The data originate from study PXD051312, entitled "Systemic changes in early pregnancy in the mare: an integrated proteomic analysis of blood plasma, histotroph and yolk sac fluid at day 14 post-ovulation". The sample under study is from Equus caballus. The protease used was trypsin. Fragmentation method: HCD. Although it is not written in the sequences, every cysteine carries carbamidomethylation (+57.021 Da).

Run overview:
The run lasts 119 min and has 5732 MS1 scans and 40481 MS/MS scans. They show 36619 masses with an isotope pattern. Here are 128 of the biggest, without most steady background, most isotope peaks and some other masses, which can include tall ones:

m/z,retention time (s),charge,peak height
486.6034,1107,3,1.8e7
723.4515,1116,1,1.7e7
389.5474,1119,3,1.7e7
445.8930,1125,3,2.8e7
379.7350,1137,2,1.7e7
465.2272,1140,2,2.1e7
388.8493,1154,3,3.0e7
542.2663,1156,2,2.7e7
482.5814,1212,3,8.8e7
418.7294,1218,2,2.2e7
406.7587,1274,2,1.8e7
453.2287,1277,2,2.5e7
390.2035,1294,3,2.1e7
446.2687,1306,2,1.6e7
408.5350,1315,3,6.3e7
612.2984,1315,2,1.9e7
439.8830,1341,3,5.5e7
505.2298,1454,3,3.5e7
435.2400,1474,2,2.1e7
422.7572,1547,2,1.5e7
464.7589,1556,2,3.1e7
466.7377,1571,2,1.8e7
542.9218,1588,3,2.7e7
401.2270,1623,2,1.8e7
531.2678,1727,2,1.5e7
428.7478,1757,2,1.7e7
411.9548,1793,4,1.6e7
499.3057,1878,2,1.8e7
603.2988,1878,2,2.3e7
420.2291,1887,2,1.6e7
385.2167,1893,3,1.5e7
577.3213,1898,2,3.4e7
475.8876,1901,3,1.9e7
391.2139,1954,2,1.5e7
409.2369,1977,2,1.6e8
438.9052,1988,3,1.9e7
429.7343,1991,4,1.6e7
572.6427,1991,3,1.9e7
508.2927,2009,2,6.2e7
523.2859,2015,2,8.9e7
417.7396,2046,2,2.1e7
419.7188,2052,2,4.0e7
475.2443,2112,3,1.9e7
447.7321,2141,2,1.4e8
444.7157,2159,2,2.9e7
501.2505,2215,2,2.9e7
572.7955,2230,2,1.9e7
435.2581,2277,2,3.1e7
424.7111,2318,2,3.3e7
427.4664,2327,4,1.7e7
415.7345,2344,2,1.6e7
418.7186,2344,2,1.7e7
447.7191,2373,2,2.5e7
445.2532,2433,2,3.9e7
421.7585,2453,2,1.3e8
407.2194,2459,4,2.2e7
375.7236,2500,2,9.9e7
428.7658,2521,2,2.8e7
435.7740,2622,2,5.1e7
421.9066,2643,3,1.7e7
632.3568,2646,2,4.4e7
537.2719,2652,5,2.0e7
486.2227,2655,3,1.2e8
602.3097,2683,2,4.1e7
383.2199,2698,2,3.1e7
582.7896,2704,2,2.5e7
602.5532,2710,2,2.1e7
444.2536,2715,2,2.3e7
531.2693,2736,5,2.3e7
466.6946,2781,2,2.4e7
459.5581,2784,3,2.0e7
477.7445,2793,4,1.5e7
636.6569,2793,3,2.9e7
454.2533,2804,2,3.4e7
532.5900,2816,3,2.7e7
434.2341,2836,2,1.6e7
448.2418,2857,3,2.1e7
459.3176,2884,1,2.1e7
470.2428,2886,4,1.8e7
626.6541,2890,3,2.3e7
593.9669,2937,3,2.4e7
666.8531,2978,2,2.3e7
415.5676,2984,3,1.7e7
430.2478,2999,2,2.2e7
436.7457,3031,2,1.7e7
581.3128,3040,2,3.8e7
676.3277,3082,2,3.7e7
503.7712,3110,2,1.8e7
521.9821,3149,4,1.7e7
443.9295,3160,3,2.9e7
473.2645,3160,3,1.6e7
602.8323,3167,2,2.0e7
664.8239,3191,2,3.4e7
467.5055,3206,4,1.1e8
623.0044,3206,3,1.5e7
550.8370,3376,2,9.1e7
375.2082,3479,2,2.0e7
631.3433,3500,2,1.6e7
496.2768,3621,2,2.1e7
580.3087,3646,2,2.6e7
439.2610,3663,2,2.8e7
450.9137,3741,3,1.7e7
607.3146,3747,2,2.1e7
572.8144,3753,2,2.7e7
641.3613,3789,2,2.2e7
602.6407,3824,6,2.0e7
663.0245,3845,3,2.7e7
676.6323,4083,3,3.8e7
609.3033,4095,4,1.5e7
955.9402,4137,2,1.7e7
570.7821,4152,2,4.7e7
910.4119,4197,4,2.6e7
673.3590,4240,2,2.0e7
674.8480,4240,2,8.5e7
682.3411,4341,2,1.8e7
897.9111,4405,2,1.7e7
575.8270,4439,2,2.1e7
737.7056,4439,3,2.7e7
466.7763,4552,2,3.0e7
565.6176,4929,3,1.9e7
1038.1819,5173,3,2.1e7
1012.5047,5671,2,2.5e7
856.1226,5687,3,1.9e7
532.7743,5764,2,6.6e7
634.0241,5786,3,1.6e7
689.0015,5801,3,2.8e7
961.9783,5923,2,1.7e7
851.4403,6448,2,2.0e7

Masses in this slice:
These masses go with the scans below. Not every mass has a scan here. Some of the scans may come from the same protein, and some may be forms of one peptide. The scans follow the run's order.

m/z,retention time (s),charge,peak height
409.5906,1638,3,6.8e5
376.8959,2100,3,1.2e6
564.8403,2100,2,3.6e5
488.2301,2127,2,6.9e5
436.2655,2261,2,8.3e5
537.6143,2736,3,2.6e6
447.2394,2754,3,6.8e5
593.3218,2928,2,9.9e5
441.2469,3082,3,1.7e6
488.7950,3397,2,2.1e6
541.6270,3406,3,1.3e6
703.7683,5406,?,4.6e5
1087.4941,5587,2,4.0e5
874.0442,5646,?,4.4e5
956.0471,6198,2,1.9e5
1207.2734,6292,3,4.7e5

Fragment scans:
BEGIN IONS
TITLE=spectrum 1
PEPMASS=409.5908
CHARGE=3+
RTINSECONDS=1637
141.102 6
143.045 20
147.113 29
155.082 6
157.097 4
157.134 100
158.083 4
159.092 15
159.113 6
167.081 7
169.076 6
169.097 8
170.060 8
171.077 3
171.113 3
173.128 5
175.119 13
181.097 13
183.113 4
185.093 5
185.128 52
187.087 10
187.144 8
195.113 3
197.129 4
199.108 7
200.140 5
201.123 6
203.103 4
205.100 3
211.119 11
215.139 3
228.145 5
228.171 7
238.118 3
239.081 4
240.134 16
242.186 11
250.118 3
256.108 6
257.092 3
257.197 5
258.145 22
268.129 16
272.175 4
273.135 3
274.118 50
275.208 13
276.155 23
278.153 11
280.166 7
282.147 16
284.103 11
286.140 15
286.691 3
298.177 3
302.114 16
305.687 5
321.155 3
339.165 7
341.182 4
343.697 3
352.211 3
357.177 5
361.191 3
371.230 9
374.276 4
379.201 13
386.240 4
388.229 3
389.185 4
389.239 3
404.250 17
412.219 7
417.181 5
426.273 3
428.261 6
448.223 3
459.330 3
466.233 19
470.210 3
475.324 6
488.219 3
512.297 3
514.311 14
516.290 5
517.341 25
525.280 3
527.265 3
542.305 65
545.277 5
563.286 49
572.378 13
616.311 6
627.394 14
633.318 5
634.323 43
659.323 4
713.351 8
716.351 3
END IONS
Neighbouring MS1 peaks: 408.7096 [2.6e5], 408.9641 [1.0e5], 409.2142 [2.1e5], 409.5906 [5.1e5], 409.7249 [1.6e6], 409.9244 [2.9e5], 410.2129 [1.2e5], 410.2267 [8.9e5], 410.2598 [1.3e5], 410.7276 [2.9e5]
Ranking: {"ARISNLPTVKK": "90%"}
Protein: Glutathione S-transferase (LOC100271875, A0A5F5PSN2)
Labelled peaks: y1 +K (147.11); y2 +K (275.21); y3 +V (374.28); y4 +T (475.32); y5 +P (572.38); y5++ (286.69); b2 +AR (228.15); b4 +IS (428.26); b5 +N (542.31); y2-H2O (257.20); b2-NH3 (211.12); b5-NH3 (525.28); a5 (514.31)

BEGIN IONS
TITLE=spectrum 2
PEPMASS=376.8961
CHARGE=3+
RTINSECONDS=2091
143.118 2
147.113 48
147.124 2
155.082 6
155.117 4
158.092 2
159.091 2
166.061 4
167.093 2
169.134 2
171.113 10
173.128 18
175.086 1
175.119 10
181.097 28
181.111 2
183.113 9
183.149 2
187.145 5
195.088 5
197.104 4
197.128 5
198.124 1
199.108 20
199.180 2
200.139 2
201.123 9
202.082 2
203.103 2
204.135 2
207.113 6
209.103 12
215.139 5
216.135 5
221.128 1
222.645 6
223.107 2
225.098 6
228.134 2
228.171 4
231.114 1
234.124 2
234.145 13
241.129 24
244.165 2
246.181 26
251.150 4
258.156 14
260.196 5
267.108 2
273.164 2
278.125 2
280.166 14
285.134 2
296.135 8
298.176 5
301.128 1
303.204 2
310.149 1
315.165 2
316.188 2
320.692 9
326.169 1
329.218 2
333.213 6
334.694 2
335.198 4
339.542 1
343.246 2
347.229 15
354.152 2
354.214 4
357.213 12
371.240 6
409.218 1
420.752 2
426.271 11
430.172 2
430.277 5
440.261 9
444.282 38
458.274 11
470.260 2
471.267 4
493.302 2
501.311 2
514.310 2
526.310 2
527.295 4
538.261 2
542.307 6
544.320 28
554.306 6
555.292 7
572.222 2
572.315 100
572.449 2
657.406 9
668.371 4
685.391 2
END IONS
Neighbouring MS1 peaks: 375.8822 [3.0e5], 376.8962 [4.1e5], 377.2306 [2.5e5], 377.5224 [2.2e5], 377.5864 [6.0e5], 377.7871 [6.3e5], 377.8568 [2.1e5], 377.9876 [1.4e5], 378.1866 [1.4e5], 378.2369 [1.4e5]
Ranking: {"TRISNLPTVK": "99%"}
Protein: a variant or close relative of Glutathione S-transferase (LOC100271875, A0A5F5PSN2)
Labelled peaks: y1 +K (147.11); y2 +V (246.18); y3 +T (347.23); y4 +P (444.28); y4++ (222.65); b2 +TR (258.16); b3 +I (371.24); b4 +S (458.27); b5 +N (572.32); y2-H2O (228.17); y3-H2O (329.22); y4-H2O (426.27); b2-NH3 (241.13); b3-NH3 (354.21); b4-H2O (440.26); b4-NH3++ (221.13); b5-H2O (554.31); b5-NH3 (555.29); b6-NH3 (668.37); a3 (343.25); a4 (430.28); a5 (544.32); int. PT-CO (171.11); int. IS-CO (173.13); int. PT-H2O (181.10); int. IS-H2O (183.11); int. PT (199.11); int. NL-CO (200.14); int. IS (201.12); int. SN (202.08); int. NL (228.13); int. PTV-H2O (280.17); int. PTV (298.18); int. ISN (315.17); int. RISN (471.27)

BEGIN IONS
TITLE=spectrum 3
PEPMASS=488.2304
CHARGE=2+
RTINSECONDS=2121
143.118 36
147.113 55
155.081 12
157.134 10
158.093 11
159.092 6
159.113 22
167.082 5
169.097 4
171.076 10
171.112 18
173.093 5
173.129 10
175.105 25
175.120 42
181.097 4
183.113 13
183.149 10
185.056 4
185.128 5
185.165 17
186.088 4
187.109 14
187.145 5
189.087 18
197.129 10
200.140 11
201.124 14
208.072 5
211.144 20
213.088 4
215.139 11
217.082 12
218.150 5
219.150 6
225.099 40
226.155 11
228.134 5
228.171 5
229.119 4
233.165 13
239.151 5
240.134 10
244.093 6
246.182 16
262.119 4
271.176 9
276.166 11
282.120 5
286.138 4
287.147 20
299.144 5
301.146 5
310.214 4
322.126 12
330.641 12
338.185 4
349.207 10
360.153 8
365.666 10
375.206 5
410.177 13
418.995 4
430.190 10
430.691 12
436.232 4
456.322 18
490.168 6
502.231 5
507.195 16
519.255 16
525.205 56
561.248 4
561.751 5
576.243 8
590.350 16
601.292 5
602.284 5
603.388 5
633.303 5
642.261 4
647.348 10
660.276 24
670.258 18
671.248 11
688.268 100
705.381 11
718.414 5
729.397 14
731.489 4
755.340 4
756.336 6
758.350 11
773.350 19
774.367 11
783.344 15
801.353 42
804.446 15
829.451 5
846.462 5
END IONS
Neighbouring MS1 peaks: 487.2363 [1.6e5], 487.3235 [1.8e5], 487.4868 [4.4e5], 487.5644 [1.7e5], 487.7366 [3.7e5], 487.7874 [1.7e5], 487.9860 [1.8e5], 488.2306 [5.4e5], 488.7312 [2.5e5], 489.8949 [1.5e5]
Ranking: {"SHGQDYLVG": "99%"}
Protein: Glutathione S-transferase (LOC100271875, A0A5F5PSN2)
Labelled peaks: y2 +VG (175.11); b2 +SH (225.10); b3 +G (282.12); b4 +Q (410.18); b5 +D (525.21); b6 +Y (688.27); b7 +L (801.35); b5-H2O (507.20); b6-H2O (670.26); b6-NH3 (671.25); b7-H2O (783.34); a6 (660.28)

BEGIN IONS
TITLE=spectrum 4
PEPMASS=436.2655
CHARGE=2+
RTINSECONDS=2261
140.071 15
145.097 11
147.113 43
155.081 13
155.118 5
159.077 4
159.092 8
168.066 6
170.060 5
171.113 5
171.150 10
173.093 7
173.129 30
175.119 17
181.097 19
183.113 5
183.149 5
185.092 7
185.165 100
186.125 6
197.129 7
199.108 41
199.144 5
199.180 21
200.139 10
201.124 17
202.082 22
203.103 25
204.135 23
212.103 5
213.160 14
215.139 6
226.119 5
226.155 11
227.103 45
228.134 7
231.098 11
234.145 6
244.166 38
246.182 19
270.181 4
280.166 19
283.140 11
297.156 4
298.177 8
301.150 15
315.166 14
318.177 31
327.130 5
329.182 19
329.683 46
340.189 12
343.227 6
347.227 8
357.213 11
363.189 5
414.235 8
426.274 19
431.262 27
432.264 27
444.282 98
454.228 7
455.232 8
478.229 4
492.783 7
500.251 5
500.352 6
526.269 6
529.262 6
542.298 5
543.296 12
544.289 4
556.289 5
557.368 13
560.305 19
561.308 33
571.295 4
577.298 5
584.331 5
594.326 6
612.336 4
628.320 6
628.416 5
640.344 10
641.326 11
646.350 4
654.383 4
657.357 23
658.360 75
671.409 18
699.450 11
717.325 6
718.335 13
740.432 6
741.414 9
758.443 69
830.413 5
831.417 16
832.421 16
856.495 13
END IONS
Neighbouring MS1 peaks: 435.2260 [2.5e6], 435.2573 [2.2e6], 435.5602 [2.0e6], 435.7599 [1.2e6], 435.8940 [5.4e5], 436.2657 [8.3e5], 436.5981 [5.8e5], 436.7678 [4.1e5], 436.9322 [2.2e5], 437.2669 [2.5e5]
Relative to scan 2, the neutral mass is about 257.15 Da lighter. Recurring here: that scan's y1, y2, y3 and y4. Moved by the same mass: scan 2's b4 to 201.12 (b2 here), b5 to 315.17 (b3 here).
Ranking: {"ISNLPTVK": "99%"}
Protein: Glutathione S-transferase (LOC100271875, A0A5F5PSN2)
Labelled peaks: y1 +K (147.11); y2 +V (246.18); y3 +T (347.23); y4 +P (444.28); y5 +L (557.37); y6 +N (671.41); y7 +S (758.44); b2 +IS (201.12); b3 +N (315.17); y4-H2O (426.27); y5-H2O++ (270.18); y6-NH3 (654.38); y7-H2O (740.43); y7-NH3 (741.41); b2-H2O (183.11); b3-H2O (297.16); a2 (173.13); int. PTV-H2O (280.17); int. PTV (298.18)

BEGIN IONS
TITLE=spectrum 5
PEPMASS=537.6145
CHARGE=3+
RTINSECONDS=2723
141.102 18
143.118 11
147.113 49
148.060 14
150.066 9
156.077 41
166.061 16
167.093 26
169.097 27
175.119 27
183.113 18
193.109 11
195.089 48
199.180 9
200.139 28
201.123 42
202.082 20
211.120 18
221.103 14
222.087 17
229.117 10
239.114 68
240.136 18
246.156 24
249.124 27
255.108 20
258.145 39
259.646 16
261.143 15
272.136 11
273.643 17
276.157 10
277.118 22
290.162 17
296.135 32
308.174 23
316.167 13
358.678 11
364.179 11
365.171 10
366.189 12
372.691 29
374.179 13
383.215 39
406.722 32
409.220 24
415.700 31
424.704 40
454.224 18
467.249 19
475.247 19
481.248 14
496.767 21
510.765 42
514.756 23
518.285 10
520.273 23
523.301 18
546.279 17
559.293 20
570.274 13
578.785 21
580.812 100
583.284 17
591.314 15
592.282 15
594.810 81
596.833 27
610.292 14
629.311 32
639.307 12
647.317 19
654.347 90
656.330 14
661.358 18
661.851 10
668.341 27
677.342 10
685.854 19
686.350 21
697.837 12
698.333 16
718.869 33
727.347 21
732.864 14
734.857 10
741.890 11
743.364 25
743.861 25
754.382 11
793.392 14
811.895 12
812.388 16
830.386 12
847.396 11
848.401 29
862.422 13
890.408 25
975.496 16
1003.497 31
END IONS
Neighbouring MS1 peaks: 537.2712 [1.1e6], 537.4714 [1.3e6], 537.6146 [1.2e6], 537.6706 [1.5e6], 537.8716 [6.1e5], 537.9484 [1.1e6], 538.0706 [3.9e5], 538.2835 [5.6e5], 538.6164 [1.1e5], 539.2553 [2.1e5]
Ranking: {"DRTTNRYLPAFEK": "99%"}
Protein: Glutathione S-transferase (LOC100271875, A0A5F5PSN2)
Labelled peaks: y1 +K (147.11); y2 +E (276.16); y5 +PAF (591.31); b2 +DR (272.14); b6++ (372.69); b7++ +Y (454.22); b8++ +L (510.77); b9++ +P (559.29); b10++ +A (594.81); b11++ +F (668.34); b12++ +E (732.86); y2-H2O (258.15); b2-NH3 (255.11); b6-NH3 (727.35); b6-NH3++ (364.18); b7-NH3 (890.41); b8-NH3 (1003.50); int. PAF (316.17)
Looks chimeric with: THGIHTSNIVDLTQTDRCLHARH (5+, m/z 537.27): y1 (156.08); b2 (239.11); b3 (296.14); y3 (383.22); b4 (409.22); y4 (520.27); b5 (546.28); y6 (793.39); b8 (848.40)

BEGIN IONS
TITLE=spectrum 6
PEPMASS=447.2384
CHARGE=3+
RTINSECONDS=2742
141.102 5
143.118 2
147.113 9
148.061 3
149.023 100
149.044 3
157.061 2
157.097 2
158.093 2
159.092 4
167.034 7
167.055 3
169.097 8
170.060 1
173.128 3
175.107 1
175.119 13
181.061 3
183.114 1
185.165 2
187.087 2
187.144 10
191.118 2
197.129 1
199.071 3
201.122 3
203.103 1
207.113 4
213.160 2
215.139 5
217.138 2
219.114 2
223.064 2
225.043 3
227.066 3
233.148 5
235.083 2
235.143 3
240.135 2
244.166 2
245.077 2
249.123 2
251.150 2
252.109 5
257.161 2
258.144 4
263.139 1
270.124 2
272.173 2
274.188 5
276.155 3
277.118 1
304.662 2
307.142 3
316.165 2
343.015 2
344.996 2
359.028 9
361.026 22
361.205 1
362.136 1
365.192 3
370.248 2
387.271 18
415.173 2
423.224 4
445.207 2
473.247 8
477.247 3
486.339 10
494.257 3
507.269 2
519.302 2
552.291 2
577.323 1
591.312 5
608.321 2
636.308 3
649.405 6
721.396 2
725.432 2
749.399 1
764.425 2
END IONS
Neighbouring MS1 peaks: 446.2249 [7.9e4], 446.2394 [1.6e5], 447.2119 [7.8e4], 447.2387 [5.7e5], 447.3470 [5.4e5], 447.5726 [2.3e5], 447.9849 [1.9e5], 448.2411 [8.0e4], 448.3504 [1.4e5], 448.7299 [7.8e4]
Against scan 5, this peptide measures about 271.13 Da lighter. Recurring here: that scan's y1, y2 and y5.
Ranking: {"TTNRYLPAFEK": "90%"}
Protein: Glutathione S-transferase (LOC100271875, A0A5F5PSN2)
Labelled peaks: y1 +K (147.11); y2 +E (276.16); y3 +F (423.22); y4 +A (494.26); y5 +P (591.31); b2 +TT (203.10); b4 +NR (473.25); b5 +Y (636.31); b6 +L (749.40); y2-H2O (258.14); a2 (175.11); a6 (721.40)

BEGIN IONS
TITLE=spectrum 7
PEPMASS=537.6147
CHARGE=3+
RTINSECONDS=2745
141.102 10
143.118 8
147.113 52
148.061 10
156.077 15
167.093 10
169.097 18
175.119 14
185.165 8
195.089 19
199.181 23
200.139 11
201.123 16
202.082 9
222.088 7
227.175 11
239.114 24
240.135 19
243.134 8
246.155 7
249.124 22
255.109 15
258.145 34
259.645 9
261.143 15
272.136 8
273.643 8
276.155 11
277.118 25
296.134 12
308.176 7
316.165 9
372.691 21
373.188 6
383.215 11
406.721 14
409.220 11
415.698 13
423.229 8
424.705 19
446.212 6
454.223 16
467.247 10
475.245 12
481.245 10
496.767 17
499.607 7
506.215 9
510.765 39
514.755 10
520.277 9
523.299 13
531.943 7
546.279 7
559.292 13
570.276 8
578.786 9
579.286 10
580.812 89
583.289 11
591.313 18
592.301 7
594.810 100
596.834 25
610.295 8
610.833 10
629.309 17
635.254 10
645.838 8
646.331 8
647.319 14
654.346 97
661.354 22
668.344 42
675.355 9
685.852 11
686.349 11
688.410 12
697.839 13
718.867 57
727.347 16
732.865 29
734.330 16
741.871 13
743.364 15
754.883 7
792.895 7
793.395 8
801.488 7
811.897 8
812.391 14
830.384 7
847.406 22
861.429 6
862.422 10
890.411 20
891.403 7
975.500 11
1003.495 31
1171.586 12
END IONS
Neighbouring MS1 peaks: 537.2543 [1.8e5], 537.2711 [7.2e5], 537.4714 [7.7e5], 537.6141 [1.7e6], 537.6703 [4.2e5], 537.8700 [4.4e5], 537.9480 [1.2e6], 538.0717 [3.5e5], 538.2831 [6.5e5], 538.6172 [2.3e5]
Same precursor as scan 5 and at about the same time. The peaks in common include that scan's b8++, b9++, b10++, b11++, b12++, y1, y2 and y5.
Ranking: {"DRTTNRYLPAFEK": "99%"}
Protein: Glutathione S-transferase (LOC100271875, A0A5F5PSN2)
Labelled peaks: y1 +K (147.11); y2 +E (276.16); y3 +F (423.23); y5 +PA (591.31); b2 +DR (272.14); b6++ (372.69); b7++ +Y (454.22); b8++ +L (510.77); b9++ +P (559.29); b10++ +A (594.81); b11++ +F (668.34); b12++ +E (732.87); y2-H2O (258.15); y11-H2O++ (661.35); b2-NH3 (255.11); b6-NH3 (727.35); b7-NH3 (890.41); b8-NH3 (1003.50); b10-NH3 (1171.59); parent-NH3+++ (531.94); int. PAF (316.17)

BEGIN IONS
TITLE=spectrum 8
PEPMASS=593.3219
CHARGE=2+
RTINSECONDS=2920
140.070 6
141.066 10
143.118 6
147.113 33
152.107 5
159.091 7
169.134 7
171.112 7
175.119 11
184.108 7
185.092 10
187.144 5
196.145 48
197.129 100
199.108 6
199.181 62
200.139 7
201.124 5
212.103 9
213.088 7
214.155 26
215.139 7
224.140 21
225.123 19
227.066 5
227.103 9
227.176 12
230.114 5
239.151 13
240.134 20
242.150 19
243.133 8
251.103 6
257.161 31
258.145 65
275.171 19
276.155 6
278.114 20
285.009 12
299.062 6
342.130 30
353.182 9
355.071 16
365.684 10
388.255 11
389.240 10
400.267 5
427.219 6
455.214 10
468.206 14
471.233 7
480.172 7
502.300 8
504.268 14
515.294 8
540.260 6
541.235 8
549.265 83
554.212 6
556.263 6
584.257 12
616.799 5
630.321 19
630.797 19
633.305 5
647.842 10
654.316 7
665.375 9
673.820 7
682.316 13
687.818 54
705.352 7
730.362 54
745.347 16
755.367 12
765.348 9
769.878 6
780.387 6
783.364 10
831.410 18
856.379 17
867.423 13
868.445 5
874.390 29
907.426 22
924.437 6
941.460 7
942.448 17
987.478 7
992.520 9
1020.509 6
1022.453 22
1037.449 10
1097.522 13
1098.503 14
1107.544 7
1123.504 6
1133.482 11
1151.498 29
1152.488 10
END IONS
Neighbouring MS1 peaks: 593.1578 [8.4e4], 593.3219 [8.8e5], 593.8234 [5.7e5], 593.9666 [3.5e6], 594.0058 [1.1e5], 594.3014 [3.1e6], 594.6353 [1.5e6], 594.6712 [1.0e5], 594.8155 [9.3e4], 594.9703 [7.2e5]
Ranking: {"LIQTPEDLEK": "99%"}
Protein: a variant or close relative of Glutathione S-transferase (LOC100271875, A0A5F5PSN2)
Labelled peaks: y1 +K (147.11); y2 +E (276.16); y3 +L (389.24); y4 +D (504.27); y5 +E (633.31); y6 +P (730.36); y6++ (365.68); y7 +T (831.41); b2 +LI (227.18); y2-H2O (258.15); y8-H2O (941.46); y8-NH3 (942.45); y8-H2O++ (471.23); a2 (199.18); int. PED (342.13); int. PEDL (455.21); int. PEDLE (584.26)

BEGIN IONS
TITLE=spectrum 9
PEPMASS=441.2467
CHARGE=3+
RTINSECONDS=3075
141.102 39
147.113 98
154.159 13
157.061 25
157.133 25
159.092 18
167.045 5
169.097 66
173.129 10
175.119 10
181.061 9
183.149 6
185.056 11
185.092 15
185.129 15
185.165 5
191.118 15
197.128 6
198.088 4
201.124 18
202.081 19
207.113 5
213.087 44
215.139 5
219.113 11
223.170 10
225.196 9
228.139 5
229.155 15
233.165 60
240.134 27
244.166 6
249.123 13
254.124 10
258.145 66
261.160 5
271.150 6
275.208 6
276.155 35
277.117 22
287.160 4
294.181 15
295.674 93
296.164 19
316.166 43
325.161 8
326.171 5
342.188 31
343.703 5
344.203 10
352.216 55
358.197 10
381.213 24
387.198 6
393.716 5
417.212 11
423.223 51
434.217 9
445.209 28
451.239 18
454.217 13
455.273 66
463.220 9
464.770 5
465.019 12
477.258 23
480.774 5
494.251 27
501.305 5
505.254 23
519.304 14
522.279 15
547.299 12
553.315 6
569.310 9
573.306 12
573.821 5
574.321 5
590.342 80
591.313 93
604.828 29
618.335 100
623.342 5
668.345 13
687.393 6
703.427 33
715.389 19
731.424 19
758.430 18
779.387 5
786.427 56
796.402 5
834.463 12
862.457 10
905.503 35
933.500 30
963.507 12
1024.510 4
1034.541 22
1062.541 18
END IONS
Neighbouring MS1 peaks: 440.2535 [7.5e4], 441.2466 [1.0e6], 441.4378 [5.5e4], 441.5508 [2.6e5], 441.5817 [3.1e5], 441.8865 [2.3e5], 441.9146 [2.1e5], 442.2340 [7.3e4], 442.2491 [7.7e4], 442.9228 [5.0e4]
Ranking: {"IANRYLPAFEK": "99%"}
Protein: a variant or close relative of Glutathione S-transferase (LOC100271875, A0A5F5PSN2)
Labelled peaks: y1 +K (147.11); y2 +E (276.16); y3 +F (423.22); y5 +PA (591.31); y5++ (296.16); y9++ (569.31); y10++ +A (604.83); b2 +IA (185.13); b4 +NR (455.27); b4++ (228.14); b5 +Y (618.34); b6 +L (731.42); y2-H2O (258.15); y5-H2O (573.31); a2 (157.13); a5 (590.34); a6 (703.43); int. PAF (316.17); int. ANR (342.19); int. NRY (434.22); int. PAFE (445.21); int. ANRY (505.25); int. NRYL (547.30)
Looks chimeric with: SNPDIQDFMKK (3+, m/z 441.55): b2 (202.08); y2 (275.21); y4 (553.32); y5 (668.35); y6 (796.40); y8 (1024.51)

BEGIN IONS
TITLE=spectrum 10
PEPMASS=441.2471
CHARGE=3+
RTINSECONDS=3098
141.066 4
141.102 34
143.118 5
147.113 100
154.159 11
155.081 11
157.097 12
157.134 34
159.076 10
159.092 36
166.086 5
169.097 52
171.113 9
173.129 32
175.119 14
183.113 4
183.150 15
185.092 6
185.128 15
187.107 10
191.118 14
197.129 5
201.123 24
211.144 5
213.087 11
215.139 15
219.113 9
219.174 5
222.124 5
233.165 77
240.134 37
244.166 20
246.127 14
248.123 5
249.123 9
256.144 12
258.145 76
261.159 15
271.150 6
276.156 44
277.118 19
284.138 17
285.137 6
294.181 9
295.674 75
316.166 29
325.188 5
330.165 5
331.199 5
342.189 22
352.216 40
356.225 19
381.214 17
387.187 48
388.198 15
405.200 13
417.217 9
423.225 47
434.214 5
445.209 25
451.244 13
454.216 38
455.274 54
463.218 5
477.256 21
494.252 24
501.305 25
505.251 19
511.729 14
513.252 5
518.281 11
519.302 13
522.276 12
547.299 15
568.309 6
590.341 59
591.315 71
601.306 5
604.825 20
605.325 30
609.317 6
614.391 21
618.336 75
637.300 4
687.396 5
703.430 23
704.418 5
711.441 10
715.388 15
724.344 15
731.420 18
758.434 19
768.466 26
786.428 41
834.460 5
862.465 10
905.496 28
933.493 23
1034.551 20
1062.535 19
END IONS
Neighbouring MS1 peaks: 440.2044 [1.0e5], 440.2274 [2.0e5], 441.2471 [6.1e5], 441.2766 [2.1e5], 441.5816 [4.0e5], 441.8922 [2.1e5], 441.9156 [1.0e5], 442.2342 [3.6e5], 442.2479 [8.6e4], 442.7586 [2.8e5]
The same precursor as scan 9 and at about the same time. Shared peaks include scan 9's b4, b5, b6, y1, y2, y3, y5 and y10++.
Ranking: {"IANRYLPAFEK": "99%"}
Protein: a variant or close relative of Glutathione S-transferase (LOC100271875, A0A5F5PSN2)
Labelled peaks: y1 +K (147.11); y2 +E (276.16); y3 +F (423.23); y5 +PA (591.32); y10++ (604.83); b2 +IA (185.13); b4 +NR (455.27); b5 +Y (618.34); b6 +L (731.42); y2-H2O (258.15); b5-NH3 (601.31); a2 (157.13); a5 (590.34); a6 (703.43); int. PAF (316.17); int. ANR (342.19); int. NRY (434.21); int. PAFE (445.21); int. ANRY (505.25); int. NRYL (547.30); y10++ isotope (605.33)

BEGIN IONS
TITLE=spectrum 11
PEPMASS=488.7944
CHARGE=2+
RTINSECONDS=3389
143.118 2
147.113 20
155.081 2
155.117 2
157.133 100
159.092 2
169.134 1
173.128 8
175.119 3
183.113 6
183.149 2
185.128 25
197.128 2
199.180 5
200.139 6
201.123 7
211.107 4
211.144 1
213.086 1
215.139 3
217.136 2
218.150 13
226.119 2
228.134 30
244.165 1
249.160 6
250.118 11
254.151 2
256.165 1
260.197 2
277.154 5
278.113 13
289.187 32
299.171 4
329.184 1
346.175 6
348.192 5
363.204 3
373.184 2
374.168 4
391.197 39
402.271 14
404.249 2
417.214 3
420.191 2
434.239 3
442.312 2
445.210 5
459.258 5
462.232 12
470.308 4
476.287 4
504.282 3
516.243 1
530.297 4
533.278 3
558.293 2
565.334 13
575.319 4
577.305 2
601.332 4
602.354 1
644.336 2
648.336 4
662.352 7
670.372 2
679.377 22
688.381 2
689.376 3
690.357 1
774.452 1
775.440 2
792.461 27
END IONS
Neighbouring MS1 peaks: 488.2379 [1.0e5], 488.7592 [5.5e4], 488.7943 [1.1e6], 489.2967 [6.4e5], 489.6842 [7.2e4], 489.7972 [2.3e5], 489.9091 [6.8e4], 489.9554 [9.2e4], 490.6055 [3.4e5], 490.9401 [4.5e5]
Ranking: {"AILNYIAAK": "99%"}
Protein: Glutathione S-transferase (LOC100271875, A0A5F5PSN2)
Labelled peaks: y1 +K (147.11); y2 +A (218.15); y3 +A (289.19); y4 +I (402.27); y5 +Y (565.33); y6 +N (679.38); y7 +L (792.46); b2 +AI (185.13); b5 +LNY (575.32); y2-H2O (200.14); y2-NH3 (201.12); y6-NH3 (662.35); y7-NH3 (775.44); b5-NH3 (558.29); a2 (157.13); int. LN (228.13); int. YI-CO (249.16); int. NY-CO (250.12); int. IAA (256.17); int. YI (277.15); int. NY (278.11); int. YIA (348.19); int. LNY (391.20); int. NYIA (462.23); int. ILNY (504.28)

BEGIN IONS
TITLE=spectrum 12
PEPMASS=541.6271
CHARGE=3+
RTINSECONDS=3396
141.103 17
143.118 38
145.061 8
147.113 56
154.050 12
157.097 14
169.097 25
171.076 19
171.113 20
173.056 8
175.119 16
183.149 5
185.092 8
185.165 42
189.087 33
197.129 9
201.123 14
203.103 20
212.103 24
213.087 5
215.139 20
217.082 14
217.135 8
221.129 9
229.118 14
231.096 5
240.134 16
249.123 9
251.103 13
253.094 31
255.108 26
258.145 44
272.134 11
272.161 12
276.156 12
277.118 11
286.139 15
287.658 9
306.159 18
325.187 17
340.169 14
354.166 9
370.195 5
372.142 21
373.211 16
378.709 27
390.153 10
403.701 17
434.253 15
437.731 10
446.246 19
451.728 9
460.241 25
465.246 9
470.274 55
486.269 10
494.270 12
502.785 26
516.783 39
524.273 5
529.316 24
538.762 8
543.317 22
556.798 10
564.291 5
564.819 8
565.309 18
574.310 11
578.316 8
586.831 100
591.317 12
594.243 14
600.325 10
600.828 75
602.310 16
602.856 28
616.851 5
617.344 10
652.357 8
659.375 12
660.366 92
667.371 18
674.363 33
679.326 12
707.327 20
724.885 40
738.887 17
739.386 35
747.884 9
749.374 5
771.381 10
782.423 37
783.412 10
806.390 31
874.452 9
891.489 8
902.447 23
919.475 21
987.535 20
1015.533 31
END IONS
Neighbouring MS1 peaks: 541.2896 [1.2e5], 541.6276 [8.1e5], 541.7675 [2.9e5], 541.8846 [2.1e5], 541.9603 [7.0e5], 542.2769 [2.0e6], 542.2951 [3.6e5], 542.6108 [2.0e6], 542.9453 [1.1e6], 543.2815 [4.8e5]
Ranking: {"DRTINRYLPAFEK": "99%"}
Protein: a variant or close relative of Glutathione S-transferase (LOC100271875, A0A5F5PSN2)
Labelled peaks: y1 +K (147.11); y2 +E (276.16); y5 +PAF (591.32); b2 +DR (272.13); b4 +TI (486.27); b6++ +NR (378.71); b7 +Y (919.48); b7++ (460.24); b8++ +L (516.78); b9++ +P (565.31); b10++ +A (600.83); b11++ +F (674.36); b12++ +E (738.89); y2-H2O (258.15); y11-H2O++ (667.37); b2-NH3 (255.11); b6-NH3 (739.39); b6-NH3++ (370.20); b7-NH3 (902.45); b7-NH3++ (451.73); b8-NH3 (1015.53); b9-NH3++ (556.80)

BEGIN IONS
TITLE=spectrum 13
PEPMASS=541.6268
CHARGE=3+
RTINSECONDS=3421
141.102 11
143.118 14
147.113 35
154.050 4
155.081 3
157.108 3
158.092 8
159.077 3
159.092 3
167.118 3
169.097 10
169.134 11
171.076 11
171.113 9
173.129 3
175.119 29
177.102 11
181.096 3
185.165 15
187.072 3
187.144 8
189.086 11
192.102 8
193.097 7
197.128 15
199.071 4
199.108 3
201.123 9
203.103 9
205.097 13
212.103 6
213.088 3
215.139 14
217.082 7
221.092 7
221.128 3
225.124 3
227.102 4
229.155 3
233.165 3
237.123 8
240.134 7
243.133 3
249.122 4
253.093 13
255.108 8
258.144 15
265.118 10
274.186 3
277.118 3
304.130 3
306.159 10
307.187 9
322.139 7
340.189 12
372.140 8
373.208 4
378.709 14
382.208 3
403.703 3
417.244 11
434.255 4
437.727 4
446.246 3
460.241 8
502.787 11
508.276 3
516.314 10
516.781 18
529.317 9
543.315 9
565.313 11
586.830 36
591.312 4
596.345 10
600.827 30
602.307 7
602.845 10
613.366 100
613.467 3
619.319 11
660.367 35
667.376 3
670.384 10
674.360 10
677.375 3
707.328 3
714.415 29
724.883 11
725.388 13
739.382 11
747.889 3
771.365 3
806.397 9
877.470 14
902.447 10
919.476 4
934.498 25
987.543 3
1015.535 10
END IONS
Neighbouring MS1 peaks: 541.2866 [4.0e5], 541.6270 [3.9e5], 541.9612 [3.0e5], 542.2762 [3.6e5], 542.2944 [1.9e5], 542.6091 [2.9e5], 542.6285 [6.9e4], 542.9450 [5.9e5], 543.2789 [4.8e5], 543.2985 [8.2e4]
The same precursor as scan 12 and at about the same time. The peaks in common include that scan's b7, b7++, b8++, b9++, b10++, b11++, y1 and y5.
Ranking: {"DRTINRYLPAFEK": "99%"}
Protein: a variant or close relative of Glutathione S-transferase (LOC100271875, A0A5F5PSN2)
Labelled peaks: y1 +K (147.11); y5 (591.31); b6++ (378.71); b7 +Y (919.48); b7++ (460.24); b8++ +L (516.78); b9++ +P (565.31); b10++ +A (600.83); b11++ +F (674.36); y2-H2O (258.14); b2-NH3 (255.11); b6-NH3 (739.38); b7-NH3 (902.45); b8-NH3 (1015.54)

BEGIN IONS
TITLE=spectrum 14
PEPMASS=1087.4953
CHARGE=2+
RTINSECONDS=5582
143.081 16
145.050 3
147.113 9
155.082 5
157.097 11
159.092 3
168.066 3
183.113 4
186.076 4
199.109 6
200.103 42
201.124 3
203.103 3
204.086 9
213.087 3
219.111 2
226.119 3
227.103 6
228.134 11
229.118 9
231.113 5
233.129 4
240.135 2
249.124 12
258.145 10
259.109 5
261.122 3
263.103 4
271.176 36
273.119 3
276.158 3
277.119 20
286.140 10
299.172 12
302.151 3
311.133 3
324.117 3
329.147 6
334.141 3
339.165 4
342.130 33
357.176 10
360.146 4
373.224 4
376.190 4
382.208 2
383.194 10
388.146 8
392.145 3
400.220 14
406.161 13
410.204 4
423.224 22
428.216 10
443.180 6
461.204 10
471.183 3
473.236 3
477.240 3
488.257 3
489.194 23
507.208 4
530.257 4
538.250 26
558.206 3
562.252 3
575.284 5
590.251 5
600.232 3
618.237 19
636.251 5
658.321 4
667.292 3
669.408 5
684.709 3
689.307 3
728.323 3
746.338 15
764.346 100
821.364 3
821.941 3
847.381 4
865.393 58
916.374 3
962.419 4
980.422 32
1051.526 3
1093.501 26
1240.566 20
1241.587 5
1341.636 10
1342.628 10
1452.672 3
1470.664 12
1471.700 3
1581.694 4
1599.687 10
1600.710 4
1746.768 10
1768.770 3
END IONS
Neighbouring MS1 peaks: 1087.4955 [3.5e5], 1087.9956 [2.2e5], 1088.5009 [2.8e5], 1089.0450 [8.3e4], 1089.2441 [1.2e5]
Ranking: {"AAGVEFEETFIDTPEDFEK": "99%"}
Protein: Glutathione S-transferase (LOC100271875, A0A5F5PSN2)
Labelled peaks: y1 +K (147.11); y2 +E (276.16); y3 +F (423.22); y4 +D (538.25); y5 +E (667.29); y6 +P (764.35); y7 +T (865.39); y8 +D (980.42); y9 +I (1093.50); y10 +F (1240.57); y11 +T (1341.64); y12 +E (1470.66); y14 +FE (1746.77); b2 +AA (143.08); b3 +G (200.10); b4 +V (299.17); b5 +E (428.22); b6 +F (575.28); y2-H2O (258.15); y6-H2O (746.34); y7-H2O (847.38); y8-H2O (962.42); y13-H2O (1581.69); b5-H2O (410.20); a4 (271.18); a5 (400.22); int. GV (157.10); int. TP (199.11); int. VE-CO (201.12); int. PE (227.10); int. AGV (228.13); int. VE (229.12); int. TF-H2O (231.11); int. TF (249.12); int. EF-H2O (259.11); int. DF (263.10); int. EF (277.12); int. GVE (286.14); int. PED-H2O (324.12); int. PED (342.13); int. AGVE (357.18); int. VEF (376.19); int. EDF (392.15); int. EFE (406.16); int. DTPE (443.18); int. PEDF (489.19); int. FEET (507.21); int. PEDFE (618.24); y11 isotope (1342.63)

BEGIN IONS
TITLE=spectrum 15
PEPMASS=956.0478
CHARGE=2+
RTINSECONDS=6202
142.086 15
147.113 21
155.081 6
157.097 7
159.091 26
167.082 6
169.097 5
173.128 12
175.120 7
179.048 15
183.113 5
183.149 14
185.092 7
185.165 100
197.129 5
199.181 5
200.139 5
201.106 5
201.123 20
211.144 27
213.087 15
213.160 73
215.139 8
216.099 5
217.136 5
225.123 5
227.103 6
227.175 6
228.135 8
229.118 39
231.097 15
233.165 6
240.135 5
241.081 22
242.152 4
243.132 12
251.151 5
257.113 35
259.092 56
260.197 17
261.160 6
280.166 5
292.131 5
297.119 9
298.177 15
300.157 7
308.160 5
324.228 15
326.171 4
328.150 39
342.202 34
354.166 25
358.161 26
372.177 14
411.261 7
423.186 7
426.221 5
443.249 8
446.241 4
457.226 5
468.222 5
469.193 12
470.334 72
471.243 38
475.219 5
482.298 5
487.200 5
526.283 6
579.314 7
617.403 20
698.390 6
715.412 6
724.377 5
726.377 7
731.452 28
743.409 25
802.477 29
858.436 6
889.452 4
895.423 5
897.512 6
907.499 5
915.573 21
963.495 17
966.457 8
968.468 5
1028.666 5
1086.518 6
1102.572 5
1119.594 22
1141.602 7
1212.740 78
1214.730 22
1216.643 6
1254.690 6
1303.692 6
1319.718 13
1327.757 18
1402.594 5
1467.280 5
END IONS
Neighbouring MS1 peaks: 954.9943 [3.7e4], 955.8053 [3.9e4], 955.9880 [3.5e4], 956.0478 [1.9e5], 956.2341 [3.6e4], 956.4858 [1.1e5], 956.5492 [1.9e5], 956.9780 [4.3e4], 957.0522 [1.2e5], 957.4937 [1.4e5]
Ranking: {"LVEELDPSLLANFPLLK": "99%"}
Protein: Glutathione S-transferase (LOC100271875, A0A5F5PSN2)
Labelled peaks: y1 +K (147.11); y2 +L (260.20); y4 +PL (470.33); y5 +F (617.40); y6 +N (731.45); y7 +A (802.48); y8 +L (915.57); y9 +L (1028.67); y11 +PS (1212.74); y12 +D (1327.76); b2 +LV (213.16); b3 +E (342.20); b4 +E (471.24); a2 (185.17); a4 (443.25); int. PSL-H2O (280.17); int. PSL (298.18); int. PLL (324.23); int. LDP (326.17); int. EEL-H2O (354.17); int. VEE (358.16); int. EEL (372.18); int. PSLL (411.26); int. LANF (446.24); int. PSLLA (482.30)

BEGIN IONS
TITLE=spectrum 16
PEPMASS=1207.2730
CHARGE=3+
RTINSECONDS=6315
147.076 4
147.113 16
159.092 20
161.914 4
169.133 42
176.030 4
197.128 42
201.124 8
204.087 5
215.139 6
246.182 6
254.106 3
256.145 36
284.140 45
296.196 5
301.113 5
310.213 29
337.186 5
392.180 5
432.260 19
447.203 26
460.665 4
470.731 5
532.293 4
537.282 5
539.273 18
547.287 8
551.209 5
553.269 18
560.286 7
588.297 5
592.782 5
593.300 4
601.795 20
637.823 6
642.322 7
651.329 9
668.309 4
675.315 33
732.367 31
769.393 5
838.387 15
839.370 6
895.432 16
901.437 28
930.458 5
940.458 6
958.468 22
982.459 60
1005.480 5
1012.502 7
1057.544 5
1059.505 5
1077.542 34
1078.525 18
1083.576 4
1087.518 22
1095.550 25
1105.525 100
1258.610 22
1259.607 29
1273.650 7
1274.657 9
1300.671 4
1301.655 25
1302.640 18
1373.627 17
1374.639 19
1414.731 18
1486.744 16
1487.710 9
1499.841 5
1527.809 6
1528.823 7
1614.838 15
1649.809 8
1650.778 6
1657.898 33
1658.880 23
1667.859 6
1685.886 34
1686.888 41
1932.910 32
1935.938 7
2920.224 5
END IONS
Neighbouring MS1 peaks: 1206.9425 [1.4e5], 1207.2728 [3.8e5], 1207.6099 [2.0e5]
Ranking: no peptide assigned

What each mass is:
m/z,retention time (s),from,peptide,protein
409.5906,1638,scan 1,ARISNLPTVKK,Glutathione S-transferase (A0A5F5PSN2)
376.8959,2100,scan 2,TRISNLPTVK,a variant or close relative of Glutathione S-transferase (A0A5F5PSN2)
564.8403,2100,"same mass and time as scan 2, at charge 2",TRISNLPTVK,a variant or close relative of Glutathione S-transferase (A0A5F5PSN2)
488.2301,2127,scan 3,SHGQDYLVG,Glutathione S-transferase (A0A5F5PSN2)
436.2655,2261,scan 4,ISNLPTVK,Glutathione S-transferase (A0A5F5PSN2)
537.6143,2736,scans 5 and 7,DRTTNRYLPAFEK,Glutathione S-transferase (A0A5F5PSN2)
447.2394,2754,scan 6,TTNRYLPAFEK,Glutathione S-transferase (A0A5F5PSN2)
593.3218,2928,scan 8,LIQTPEDLEK,a variant or close relative of Glutathione S-transferase (A0A5F5PSN2)
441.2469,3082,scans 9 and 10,IANRYLPAFEK,a variant or close relative of Glutathione S-transferase (A0A5F5PSN2)
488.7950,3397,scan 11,AILNYIAAK,Glutathione S-transferase (A0A5F5PSN2)
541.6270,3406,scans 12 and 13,DRTINRYLPAFEK,a variant or close relative of Glutathione S-transferase (A0A5F5PSN2)
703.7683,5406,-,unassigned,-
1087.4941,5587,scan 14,AAGVEFEETFIDTPEDFEK,Glutathione S-transferase (A0A5F5PSN2)
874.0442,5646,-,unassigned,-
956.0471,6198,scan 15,LVEELDPSLLANFPLLK,Glutathione S-transferase (A0A5F5PSN2)
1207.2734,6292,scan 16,unassigned,-

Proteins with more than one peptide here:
- Scans 1, 2, 3, 4, 5, 6, 7, 8, 9, 10, 11, 12, 13, 14 and 15: 12 peptides of Glutathione S-transferase (LOC100271875, A0A5F5PSN2) or of its close relatives.